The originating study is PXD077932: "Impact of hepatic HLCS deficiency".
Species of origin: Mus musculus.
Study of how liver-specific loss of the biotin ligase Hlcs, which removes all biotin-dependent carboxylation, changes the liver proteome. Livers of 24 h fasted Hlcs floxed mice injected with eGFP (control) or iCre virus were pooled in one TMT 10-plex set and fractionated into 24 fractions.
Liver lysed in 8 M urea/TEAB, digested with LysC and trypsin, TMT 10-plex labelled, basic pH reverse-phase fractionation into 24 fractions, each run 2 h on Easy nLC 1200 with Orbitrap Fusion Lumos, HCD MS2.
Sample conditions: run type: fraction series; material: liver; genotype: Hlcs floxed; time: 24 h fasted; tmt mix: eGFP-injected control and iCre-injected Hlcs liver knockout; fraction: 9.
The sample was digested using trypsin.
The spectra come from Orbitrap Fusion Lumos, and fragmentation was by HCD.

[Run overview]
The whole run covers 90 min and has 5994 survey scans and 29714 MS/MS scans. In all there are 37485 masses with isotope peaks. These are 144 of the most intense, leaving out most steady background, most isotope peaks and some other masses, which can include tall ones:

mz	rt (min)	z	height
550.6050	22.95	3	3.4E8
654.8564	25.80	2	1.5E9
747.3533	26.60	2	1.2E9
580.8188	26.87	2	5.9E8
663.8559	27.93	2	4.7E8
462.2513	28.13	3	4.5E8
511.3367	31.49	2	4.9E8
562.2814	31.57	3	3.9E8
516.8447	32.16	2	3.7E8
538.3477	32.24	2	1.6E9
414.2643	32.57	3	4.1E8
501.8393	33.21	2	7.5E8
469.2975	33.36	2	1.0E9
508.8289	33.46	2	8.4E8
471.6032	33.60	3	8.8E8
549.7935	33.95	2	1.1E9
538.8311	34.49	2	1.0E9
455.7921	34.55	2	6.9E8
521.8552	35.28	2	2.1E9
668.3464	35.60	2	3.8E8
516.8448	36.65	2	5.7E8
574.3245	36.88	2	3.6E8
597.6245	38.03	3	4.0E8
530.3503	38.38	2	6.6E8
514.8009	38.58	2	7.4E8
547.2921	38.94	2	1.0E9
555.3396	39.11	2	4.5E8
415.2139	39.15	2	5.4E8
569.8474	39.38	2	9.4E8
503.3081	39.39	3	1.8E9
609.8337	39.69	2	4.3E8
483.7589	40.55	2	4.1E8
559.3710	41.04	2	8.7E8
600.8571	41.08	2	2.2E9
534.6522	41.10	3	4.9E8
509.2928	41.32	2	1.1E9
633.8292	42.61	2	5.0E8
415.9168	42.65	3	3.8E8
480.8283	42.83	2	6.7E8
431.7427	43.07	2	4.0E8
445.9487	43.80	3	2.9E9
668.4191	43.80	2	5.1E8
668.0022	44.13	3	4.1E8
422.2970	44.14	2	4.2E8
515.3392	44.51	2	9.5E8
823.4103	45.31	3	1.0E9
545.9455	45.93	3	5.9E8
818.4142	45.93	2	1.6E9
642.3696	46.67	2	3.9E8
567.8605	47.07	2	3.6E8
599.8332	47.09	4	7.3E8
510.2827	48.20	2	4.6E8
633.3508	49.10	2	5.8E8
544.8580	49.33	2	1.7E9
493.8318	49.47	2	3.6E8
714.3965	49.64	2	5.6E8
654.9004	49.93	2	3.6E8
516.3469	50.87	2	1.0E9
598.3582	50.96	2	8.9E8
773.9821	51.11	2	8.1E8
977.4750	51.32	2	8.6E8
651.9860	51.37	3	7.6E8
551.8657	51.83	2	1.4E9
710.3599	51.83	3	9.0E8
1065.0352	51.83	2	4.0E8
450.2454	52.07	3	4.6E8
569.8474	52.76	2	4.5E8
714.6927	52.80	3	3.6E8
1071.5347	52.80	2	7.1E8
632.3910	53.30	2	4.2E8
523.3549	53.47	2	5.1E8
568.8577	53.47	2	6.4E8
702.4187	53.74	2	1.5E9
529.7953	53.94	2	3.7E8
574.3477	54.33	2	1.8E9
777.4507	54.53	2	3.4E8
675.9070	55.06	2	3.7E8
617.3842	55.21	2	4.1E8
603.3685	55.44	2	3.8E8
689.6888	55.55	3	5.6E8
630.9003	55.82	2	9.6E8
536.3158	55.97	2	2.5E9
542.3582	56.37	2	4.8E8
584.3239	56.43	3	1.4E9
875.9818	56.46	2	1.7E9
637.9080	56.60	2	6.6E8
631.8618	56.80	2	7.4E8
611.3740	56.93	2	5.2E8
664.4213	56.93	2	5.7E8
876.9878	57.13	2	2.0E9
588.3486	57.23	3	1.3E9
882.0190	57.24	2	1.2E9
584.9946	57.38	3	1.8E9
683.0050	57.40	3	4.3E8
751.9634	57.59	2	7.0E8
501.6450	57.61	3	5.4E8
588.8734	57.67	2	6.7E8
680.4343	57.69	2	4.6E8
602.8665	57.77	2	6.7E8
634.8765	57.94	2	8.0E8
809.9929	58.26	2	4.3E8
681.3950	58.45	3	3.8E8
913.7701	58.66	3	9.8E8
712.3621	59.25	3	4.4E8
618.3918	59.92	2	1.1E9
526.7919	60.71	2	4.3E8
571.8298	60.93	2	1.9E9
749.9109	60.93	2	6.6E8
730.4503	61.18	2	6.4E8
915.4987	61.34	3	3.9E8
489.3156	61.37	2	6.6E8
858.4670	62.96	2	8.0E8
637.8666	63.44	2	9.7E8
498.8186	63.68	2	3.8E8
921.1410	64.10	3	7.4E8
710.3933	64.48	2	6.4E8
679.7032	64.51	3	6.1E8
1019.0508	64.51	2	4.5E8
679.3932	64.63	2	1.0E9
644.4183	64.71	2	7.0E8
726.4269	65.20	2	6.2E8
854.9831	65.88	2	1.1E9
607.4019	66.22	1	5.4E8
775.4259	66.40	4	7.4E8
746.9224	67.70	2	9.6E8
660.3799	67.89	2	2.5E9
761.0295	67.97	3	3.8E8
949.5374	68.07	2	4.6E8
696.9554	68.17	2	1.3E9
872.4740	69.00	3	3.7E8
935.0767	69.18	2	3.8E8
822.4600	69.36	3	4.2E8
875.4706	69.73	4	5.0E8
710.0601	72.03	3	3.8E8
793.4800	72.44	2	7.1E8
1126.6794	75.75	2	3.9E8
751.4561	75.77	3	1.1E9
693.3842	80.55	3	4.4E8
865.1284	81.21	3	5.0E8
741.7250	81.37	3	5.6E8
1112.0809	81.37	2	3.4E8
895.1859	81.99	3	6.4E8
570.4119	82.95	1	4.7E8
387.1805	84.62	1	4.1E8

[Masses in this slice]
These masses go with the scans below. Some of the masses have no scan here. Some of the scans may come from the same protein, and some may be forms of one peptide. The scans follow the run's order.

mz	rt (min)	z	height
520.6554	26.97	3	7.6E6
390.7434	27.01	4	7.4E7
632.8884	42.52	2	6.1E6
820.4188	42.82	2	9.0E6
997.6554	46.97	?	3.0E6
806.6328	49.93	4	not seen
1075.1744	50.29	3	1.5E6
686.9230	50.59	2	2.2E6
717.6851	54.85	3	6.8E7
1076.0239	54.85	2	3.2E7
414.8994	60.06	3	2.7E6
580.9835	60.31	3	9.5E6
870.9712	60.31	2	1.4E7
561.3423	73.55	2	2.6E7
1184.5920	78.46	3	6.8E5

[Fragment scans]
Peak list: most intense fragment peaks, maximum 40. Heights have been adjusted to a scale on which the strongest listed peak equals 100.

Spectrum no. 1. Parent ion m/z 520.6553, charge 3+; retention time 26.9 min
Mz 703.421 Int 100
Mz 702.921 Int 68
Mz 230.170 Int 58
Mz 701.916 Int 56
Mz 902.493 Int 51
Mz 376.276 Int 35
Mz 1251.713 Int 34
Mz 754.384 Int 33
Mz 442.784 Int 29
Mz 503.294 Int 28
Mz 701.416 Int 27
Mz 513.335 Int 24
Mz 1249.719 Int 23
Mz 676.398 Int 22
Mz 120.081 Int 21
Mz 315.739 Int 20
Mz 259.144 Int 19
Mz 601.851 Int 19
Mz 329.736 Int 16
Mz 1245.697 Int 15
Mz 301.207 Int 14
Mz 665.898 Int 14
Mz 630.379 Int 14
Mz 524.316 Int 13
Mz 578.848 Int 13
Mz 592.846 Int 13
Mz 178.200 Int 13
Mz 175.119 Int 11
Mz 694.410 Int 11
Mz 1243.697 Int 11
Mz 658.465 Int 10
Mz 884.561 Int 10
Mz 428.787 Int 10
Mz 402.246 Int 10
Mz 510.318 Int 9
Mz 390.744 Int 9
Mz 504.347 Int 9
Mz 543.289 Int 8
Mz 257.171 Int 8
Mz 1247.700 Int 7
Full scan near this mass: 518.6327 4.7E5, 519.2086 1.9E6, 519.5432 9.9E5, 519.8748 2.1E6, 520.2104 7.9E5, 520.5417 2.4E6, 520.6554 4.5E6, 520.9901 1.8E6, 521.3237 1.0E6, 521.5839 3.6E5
Ranking:
1. [TMT6plex]-AK[TMT6plex]PEYHK[TMT6plex] (confidence 99%)
Source protein: Vigilin (Hdlbp, Q8VDJ3)
Matched peaks:
230.170,whole tag
257.171,y2^2
301.207,b1
329.736,b2^2
376.276,y1
442.784,b4^2
513.335,y2
524.316,b5^2
592.846,b6^2
630.379,y6^2
658.465,b2
676.398,y3
884.561,b4
902.493,y5

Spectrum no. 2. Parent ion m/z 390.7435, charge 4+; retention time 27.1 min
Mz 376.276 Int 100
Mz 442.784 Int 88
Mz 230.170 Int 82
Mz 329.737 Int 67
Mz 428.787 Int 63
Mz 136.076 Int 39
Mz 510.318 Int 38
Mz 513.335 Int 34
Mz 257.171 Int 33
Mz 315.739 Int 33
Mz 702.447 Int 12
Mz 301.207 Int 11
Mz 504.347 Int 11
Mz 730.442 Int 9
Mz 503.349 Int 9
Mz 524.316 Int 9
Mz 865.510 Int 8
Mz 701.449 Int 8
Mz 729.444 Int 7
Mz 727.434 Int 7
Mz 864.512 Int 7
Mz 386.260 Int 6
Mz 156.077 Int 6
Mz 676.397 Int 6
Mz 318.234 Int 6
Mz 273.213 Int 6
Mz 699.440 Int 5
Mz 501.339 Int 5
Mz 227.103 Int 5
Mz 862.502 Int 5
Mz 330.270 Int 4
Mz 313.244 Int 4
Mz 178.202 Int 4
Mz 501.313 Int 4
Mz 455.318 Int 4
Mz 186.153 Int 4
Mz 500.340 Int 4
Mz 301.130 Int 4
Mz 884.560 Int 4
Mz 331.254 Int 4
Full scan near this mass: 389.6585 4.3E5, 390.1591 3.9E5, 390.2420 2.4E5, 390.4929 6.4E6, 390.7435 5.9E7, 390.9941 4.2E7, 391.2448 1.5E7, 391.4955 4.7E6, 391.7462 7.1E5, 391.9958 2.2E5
Same neutral mass as scan 1, at another charge and at about the same time. The peaks in common include that scan's b2^2, b4, b4^2, b5^2, y1, y2, y2^2 and y3.
Ranking:
1. [TMT6plex]-AK[TMT6plex]PEYHK[TMT6plex] (confidence 99%)
Source protein: Vigilin (Hdlbp, Q8VDJ3)
Matched peaks:
136.076,immonium Y
227.103,int PE
230.170,whole tag
257.171,y2^2
273.213,a1
301.130,int YH
301.207,b1
329.737,b2^2
376.276,y1
442.784,b4^2
455.318,int K[TMT6plex]P
513.335,y2
524.316,b5^2
676.397,y3
884.560,b4

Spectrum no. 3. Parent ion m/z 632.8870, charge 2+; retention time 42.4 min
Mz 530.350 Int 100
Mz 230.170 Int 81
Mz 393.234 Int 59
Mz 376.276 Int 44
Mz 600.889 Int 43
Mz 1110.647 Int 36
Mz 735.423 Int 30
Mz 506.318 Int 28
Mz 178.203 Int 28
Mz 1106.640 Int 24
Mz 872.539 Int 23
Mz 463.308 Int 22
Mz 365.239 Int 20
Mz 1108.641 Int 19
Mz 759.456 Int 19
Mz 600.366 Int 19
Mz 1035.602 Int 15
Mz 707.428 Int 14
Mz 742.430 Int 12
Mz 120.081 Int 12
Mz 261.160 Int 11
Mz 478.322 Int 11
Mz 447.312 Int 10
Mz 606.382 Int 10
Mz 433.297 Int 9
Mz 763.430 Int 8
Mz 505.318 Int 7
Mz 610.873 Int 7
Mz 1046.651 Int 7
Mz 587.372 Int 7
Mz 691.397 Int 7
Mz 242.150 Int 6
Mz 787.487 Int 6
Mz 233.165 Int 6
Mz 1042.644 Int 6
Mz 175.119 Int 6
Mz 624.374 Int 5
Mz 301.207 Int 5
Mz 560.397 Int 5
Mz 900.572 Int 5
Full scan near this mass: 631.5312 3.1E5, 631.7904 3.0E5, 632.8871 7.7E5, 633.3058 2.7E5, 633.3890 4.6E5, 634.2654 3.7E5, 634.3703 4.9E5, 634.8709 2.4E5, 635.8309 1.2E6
Ranking:
1. [TMT6plex]-YIQTPGK[TMT6plex] (confidence 95%)
Source protein: Guanylate-binding protein 1 (Gbp1, Q01514)
Matched peaks:
230.170,whole tag
242.150,int IQ
365.239,a1
376.276,y1
393.234,b1
433.297,y2
478.322,a2
506.318,b2
530.350,y3
606.382,a3
624.374,p-17^2
707.428,a4
735.423,b4
742.430,y5-17
759.456,y5
872.539,y6

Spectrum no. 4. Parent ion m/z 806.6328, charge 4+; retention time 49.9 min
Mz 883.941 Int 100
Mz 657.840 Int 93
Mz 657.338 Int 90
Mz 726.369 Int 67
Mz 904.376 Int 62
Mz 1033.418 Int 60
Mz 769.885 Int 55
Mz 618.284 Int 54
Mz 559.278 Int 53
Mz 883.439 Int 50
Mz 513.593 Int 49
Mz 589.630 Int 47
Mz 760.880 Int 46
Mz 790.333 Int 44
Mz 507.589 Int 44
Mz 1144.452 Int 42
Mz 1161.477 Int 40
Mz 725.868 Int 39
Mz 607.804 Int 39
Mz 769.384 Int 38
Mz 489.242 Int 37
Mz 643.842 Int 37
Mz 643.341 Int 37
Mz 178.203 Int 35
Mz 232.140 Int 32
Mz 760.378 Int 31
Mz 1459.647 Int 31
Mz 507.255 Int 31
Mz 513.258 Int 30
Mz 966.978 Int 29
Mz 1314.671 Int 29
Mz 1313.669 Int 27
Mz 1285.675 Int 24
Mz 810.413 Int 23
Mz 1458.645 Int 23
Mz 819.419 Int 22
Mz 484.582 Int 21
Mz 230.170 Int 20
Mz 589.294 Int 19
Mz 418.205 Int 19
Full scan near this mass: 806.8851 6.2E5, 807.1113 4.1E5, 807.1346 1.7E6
Ranking:
1. [TMT6plex]-FPDREENPVHSVEPSIQENGDEAGEGR (confidence 99%)
Source protein: Vigilin (Hdlbp, Q8VDJ3)
Matched peaks:
230.170,whole tag
232.140,y2
418.205,y4
489.242,y5
513.258,b11^3
513.593,b11^3+i
559.278,b7^2
589.294,b13^3
607.804,b8^2
618.284,y6
657.338,b9^2
657.840,b9^2+i
725.868,b10^2
726.369,b10^2+i
760.378,b11-18^2
760.880,b11-18^2+i
769.384,b11^2
769.885,b11^2+i
790.333,y8
810.413,b12-17^2
883.439,b13^2
883.941,b13^2+i
904.376,y9
1033.418,y10
1144.452,y11-17
1161.477,y11
1285.675,a9
1313.669,b9
1314.671,b9+i
1458.645,y14
1459.647,y14+i

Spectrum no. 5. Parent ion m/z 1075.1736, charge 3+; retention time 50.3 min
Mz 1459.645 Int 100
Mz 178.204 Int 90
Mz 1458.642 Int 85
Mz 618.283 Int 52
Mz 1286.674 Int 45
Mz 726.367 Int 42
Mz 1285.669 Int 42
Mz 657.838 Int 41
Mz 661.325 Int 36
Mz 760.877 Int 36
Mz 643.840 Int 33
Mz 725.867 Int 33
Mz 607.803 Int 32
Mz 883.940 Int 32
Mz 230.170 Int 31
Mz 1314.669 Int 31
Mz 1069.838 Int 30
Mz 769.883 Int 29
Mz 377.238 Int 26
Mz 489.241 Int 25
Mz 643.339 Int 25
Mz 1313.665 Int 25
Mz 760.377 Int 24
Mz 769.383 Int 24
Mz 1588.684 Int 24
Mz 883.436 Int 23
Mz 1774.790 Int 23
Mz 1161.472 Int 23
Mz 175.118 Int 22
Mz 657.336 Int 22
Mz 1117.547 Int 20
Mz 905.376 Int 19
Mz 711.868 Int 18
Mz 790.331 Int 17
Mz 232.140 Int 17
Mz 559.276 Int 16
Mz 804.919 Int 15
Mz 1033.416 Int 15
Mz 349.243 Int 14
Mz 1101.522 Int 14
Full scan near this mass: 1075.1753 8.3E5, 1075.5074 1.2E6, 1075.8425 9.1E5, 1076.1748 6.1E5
The same neutral mass as scan 4, at another charge and at about the same time. Recurring here: that scan's b13^2, y2, y5, y6, y8, y10, y11 and y14.
Ranking:
1. [TMT6plex]-FPDREENPVHSVEPSIQENGDEAGEGR (confidence 99%)
Source protein: Vigilin (Hdlbp, Q8VDJ3)
Matched peaks:
175.118,y1
230.170,whole tag
232.140,y2
349.243,a1
377.238,b1
489.241,y5
559.276,b7^2
607.803,b8^2
618.283,y6
657.336,b9^2
725.867,b10^2
726.367,b10^2+i
760.377,b11-18^2
760.877,b11-18^2+i
769.383,b11^2
769.883,b11^2+i
790.331,y8
883.436,b13^2
883.940,b13^2+i
1033.416,y10
1117.547,b7
1161.472,y11
1285.669,a9
1286.674,a9+i
1313.665,b9
1314.669,b9+i
1458.642,y14
1459.645,y14+i

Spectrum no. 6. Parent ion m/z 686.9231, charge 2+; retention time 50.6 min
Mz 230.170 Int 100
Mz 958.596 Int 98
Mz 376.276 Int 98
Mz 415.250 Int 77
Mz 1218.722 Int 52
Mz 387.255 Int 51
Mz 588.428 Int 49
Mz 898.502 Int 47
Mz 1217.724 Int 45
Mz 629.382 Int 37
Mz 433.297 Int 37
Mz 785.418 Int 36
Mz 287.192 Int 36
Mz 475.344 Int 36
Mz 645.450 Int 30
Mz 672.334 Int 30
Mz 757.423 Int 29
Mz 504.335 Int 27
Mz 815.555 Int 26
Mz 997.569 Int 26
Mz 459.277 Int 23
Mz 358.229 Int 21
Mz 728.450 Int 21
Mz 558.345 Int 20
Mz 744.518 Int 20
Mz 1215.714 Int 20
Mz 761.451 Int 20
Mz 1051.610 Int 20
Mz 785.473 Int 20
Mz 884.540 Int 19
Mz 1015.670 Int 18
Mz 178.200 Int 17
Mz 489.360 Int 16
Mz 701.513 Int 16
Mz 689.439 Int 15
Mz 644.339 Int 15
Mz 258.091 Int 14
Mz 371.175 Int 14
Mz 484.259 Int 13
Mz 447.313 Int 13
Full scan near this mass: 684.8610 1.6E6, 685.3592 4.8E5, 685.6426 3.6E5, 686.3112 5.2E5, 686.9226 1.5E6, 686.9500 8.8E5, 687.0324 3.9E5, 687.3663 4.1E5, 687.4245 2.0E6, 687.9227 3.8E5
Ranking:
1. [TMT6plex]-GQPC[Carbamidomethyl]ILVK[TMT6plex] (confidence 99%)
Source protein: Sodium/potassium-transporting ATPase subunit beta-3 (Atp1b3, P97370)
Matched peaks:
230.170,whole tag
258.091,int PC[Carbamidomethyl]
287.192,b1
371.175,int PC[Carbamidomethyl]I
376.276,y1
387.255,a2
415.250,b2
475.344,y2
484.259,int PC[Carbamidomethyl]IL
588.428,y3
644.339,a4
672.334,b4
701.513,y4
757.423,a5
785.418,b5
898.502,b6
958.596,y6
997.569,b7

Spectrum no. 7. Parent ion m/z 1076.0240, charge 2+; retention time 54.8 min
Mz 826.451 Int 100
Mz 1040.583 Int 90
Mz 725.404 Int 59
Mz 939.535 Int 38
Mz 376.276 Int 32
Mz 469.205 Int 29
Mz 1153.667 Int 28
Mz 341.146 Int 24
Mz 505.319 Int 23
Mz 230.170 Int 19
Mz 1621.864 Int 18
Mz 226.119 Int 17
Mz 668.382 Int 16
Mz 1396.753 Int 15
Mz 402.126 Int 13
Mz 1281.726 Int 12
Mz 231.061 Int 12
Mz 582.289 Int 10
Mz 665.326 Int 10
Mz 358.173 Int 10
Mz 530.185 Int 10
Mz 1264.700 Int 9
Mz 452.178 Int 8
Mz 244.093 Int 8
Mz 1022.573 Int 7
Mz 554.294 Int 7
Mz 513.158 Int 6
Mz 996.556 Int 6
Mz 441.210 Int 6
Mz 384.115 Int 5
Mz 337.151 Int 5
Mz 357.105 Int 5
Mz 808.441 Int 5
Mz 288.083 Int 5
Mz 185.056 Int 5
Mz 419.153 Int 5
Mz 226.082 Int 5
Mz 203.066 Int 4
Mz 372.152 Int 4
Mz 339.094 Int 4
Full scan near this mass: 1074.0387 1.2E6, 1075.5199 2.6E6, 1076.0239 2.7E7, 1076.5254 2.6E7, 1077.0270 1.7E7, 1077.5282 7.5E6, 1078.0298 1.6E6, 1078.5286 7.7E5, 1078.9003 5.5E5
Ranking:
1. DDGNQPQDQITITGYEK[TMT6plex] (confidence 99%)
Source protein: Vigilin (Hdlbp, Q8VDJ3)
Matched peaks:
203.066,a2
226.119,int QP
230.170,whole tag
231.061,b2
244.093,int QD
288.083,b3
341.146,int PQD
372.152,int QDQ
376.276,y1
384.115,b4-18
402.126,b4
469.205,int QPQD
505.319,y2
513.158,b5-17
530.185,b5
582.289,int PQDQI
668.382,y3
725.404,y4
808.441,y5-18
826.451,y5
939.535,y6
1022.573,y7-18
1040.583,y7
1153.667,y8
1264.700,y9-17
1281.726,y9
1396.753,y10
1621.864,y12

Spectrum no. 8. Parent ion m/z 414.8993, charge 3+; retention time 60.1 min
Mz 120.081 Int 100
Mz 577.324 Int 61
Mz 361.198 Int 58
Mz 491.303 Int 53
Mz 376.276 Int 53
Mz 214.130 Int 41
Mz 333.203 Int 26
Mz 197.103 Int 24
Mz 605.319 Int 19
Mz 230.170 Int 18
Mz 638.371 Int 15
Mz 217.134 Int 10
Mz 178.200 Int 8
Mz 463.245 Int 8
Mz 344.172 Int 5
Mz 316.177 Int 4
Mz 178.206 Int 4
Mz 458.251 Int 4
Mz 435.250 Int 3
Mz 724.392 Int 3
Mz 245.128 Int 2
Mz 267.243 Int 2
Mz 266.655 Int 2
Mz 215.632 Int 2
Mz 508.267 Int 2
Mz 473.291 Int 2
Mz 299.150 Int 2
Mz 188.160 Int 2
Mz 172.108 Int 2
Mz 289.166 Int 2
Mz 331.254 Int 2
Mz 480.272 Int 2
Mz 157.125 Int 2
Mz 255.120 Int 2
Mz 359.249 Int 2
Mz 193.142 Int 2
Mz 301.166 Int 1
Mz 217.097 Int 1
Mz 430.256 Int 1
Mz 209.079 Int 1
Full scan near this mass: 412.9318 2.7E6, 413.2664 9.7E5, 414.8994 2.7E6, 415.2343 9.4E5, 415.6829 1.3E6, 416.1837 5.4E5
Ranking:
1. GRFPFFDK[TMT6plex] (confidence 99%)
Source protein: Cytochrome P450, family 2, subfamily c, polypeptide 67 (Cyp2c67, Q569X9)
Matched peaks:
120.081,immonium F
197.103,b2-17
214.130,b2
217.134,int FP-28
230.170,whole tag
245.128,int FP
333.203,a3
344.172,b3-17
359.249,y1-17
361.198,b3
376.276,y1
430.256,a4
458.251,b4
473.291,y2-18
491.303,y2
577.324,a5
605.319,b5
638.371,y3

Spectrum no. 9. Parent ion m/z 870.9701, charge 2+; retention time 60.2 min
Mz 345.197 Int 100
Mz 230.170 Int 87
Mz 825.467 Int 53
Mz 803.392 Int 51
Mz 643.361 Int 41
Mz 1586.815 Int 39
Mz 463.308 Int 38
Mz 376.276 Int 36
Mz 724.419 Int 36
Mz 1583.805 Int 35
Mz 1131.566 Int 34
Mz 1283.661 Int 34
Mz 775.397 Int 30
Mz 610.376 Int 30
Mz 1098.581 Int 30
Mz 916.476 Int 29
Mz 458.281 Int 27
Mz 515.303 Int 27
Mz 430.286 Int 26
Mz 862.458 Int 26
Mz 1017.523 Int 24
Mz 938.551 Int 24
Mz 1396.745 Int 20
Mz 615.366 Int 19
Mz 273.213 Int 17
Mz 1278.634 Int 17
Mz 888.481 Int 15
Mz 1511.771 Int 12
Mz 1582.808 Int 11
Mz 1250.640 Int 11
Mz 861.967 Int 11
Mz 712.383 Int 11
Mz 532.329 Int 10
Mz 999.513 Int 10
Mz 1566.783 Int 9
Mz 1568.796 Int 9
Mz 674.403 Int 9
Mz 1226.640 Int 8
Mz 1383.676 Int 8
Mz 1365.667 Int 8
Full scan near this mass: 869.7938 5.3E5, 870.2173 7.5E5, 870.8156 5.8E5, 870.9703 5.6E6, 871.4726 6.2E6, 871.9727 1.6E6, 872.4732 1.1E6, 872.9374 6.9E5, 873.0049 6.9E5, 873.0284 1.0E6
Ranking:
1. [TMT6plex]-DIGQC[Carbamidomethyl]LTNFSK[TMT6plex] (confidence 99%)
Source protein: Cytochrome P450, family 2, subfamily c, polypeptide 67 (Cyp2c67, Q569X9)
Matched peaks:
230.170,whole tag
345.197,b1
376.276,y1
430.286,a2
458.281,b2
463.308,y2
515.303,b3
610.376,y3
615.366,a4
643.361,b4
724.419,y4
775.397,a5
803.392,b5
825.467,y5
861.967,p-18^2
862.458,p-17^2
888.481,a6
916.476,b6
938.551,y6
999.513,b7-18
1017.523,b7
1098.581,y7
1131.566,b8
1226.640,y8
1250.640,a9
1278.634,b9
1283.661,y9
1365.667,b10
1396.745,y10

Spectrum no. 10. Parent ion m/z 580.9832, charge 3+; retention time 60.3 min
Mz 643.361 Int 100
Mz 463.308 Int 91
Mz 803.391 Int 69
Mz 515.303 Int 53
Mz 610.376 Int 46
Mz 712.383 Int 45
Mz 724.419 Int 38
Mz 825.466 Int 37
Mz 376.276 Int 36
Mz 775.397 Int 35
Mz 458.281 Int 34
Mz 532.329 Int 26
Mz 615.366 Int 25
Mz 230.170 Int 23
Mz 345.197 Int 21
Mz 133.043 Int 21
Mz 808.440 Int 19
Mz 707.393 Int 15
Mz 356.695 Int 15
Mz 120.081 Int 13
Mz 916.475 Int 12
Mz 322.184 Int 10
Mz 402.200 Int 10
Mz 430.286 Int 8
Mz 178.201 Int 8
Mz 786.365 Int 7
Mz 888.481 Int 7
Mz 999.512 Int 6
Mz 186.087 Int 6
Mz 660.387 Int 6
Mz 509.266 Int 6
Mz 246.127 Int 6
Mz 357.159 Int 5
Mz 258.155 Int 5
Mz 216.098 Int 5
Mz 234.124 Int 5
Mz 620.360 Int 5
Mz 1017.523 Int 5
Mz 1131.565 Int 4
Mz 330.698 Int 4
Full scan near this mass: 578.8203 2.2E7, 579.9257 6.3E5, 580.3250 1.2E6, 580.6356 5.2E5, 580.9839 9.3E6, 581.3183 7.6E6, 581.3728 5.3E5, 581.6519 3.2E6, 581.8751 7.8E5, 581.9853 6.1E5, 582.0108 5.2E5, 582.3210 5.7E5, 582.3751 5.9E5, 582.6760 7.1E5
Same neutral mass as scan 9, at another charge and at about the same time. Recurring here: scan 9's b6, b7, b8, y1, y2, y3, y4 and y5.
Ranking:
1. [TMT6plex]-DIGQC[Carbamidomethyl]LTNFSK[TMT6plex] (confidence 99%)
Source protein: Cytochrome P450, family 2, subfamily c, polypeptide 67 (Cyp2c67, Q569X9)
Matched peaks:
120.081,immonium F
133.043,immonium C(cam)
186.087,int GQ
216.098,int TN
230.170,whole tag
345.197,b1
376.276,y1
430.286,a2
458.281,b2
463.308,y2
515.303,b3
610.376,y3
615.366,a4
643.361,b4
707.393,y4-17
724.419,y4
775.397,a5
786.365,b5-17
803.391,b5
808.440,y5-17
825.466,y5
888.481,a6
916.475,b6
999.512,b7-18
1017.523,b7
1131.565,b8

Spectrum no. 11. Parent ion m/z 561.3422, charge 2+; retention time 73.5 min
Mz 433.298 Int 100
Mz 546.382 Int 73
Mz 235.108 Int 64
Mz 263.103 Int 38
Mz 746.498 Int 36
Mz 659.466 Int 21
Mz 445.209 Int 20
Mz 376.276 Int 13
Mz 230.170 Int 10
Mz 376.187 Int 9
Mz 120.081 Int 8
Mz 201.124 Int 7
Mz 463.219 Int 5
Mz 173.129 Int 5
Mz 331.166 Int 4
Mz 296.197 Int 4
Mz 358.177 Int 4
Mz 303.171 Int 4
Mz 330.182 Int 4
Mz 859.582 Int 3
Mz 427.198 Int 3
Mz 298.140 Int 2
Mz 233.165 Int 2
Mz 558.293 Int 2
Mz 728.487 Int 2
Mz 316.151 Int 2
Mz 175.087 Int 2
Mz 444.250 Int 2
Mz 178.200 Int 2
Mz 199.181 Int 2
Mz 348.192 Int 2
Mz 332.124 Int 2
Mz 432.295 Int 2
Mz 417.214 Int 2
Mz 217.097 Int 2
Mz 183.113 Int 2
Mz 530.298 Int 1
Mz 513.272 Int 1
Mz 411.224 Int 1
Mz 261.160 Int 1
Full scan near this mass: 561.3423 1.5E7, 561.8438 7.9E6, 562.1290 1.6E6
Ranking:
1. DFLSLIGK[TMT6plex] (confidence 99%)
Source protein: Cytochrome P450, family 2, subfamily c, polypeptide 67 (Cyp2c67, Q569X9)
Matched peaks:
120.081,immonium F
173.129,int LS-28
183.113,int LS-18
201.124,int LS
230.170,whole tag
233.165,int FL-28
235.108,a2
261.160,int FL
263.103,b2
348.192,a3
358.177,b3-18
376.187,b3
376.276,y1
433.298,y2
445.209,b4-18
463.219,b4
546.382,y3
558.293,b5-18
659.466,y4
728.487,y5-18
746.498,y5
859.582,y6

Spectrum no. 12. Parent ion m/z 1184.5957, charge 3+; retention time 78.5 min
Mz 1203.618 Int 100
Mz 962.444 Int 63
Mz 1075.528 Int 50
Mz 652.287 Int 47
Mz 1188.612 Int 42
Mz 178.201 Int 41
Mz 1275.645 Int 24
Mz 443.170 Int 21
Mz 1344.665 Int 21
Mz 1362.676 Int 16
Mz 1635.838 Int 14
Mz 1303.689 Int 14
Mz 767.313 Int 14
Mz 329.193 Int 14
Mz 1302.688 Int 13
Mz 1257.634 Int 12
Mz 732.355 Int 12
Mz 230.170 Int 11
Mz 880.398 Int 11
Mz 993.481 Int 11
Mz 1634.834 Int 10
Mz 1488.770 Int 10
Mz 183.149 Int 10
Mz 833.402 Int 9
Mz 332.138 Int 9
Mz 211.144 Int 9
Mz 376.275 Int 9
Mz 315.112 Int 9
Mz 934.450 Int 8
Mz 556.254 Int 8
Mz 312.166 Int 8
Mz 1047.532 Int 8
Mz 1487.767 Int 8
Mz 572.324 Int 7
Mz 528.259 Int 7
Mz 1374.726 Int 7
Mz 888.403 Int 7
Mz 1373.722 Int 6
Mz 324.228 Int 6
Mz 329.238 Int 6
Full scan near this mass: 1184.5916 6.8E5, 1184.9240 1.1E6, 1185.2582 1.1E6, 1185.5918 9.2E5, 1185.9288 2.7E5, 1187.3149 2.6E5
Ranking:
1. [TMT6plex]-VNEC[Carbamidomethyl]TEILSSPGC[Carbamidomethyl]QIFNAVPILIDYC[Carbamidomethyl]PGR (confidence 90%)
Source protein: Cytochrome P450, family 2, subfamily c, polypeptide 67 (Cyp2c67, Q569X9)
Matched peaks:
183.149,int PI-28
211.144,int PI
230.170,whole tag
312.166,y3-17
315.112,int PGC[Carbamidomethyl]
324.228,int PIL
329.193,y3
329.238,b1
443.170,int PGC[Carbamidomethyl]Q
556.254,int PGC[Carbamidomethyl]QI
572.324,b3
652.287,y5
732.355,b4
767.313,y6
833.402,b5
880.398,y7
934.450,a6
962.444,b6
993.481,y8
1047.532,a7
1075.528,b7
1188.612,b8
1203.618,y10
1257.634,b9-18
1275.645,b9
1302.688,y11
1303.689,y11+i
1344.665,b10-18
1362.676,b10
1373.722,y12
1374.726,y12+i
1487.767,y13
1488.770,y13+i
1634.834,y14
1635.838,y14+i

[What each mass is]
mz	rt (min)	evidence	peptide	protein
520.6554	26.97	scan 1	[TMT6plex]-AK[TMT6plex]PEYHK[TMT6plex]	Hdlbp
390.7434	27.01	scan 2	[TMT6plex]-AK[TMT6plex]PEYHK[TMT6plex]	Hdlbp
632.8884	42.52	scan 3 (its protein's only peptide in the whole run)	[TMT6plex]-YIQTPGK[TMT6plex]	Gbp1 (rests on one peptide)
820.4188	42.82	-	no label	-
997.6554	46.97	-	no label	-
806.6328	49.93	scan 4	[TMT6plex]-FPDREENPVHSVEPSIQENGDEAGEGR	Hdlbp
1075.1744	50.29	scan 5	[TMT6plex]-FPDREENPVHSVEPSIQENGDEAGEGR	Hdlbp
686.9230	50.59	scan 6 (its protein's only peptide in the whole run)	[TMT6plex]-GQPC[Carbamidomethyl]ILVK[TMT6plex]	Atp1b3 (rests on one peptide)
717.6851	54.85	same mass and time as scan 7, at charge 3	DDGNQPQDQITITGYEK[TMT6plex]	Hdlbp
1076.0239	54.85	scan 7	DDGNQPQDQITITGYEK[TMT6plex]	Hdlbp
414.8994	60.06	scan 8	GRFPFFDK[TMT6plex]	Cyp2c67
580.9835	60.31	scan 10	[TMT6plex]-DIGQC[Carbamidomethyl]LTNFSK[TMT6plex]	Cyp2c67
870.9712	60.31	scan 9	[TMT6plex]-DIGQC[Carbamidomethyl]LTNFSK[TMT6plex]	Cyp2c67
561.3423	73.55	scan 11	DFLSLIGK[TMT6plex]	Cyp2c67
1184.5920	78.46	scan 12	[TMT6plex]-VNEC[Carbamidomethyl]TEILSSPGC[Carbamidomethyl]QIFNAVPILIDYC[Carbamidomethyl]PGR	Cyp2c67

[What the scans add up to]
- Scans 1, 2, 4, 5 and 7: 3 peptides of Vigilin (Hdlbp, Q8VDJ3). These scans cover residues 734-740, 909-935 and 1092-1108 of its 1268 residues.
- Scans 8, 9, 10, 11 and 12: 4 peptides of Cytochrome P450, family 2, subfamily c, polypeptide 67 (Cyp2c67, Q569X9). These scans cover residues 49-59, 98-105 and 193-229 of its 491 residues.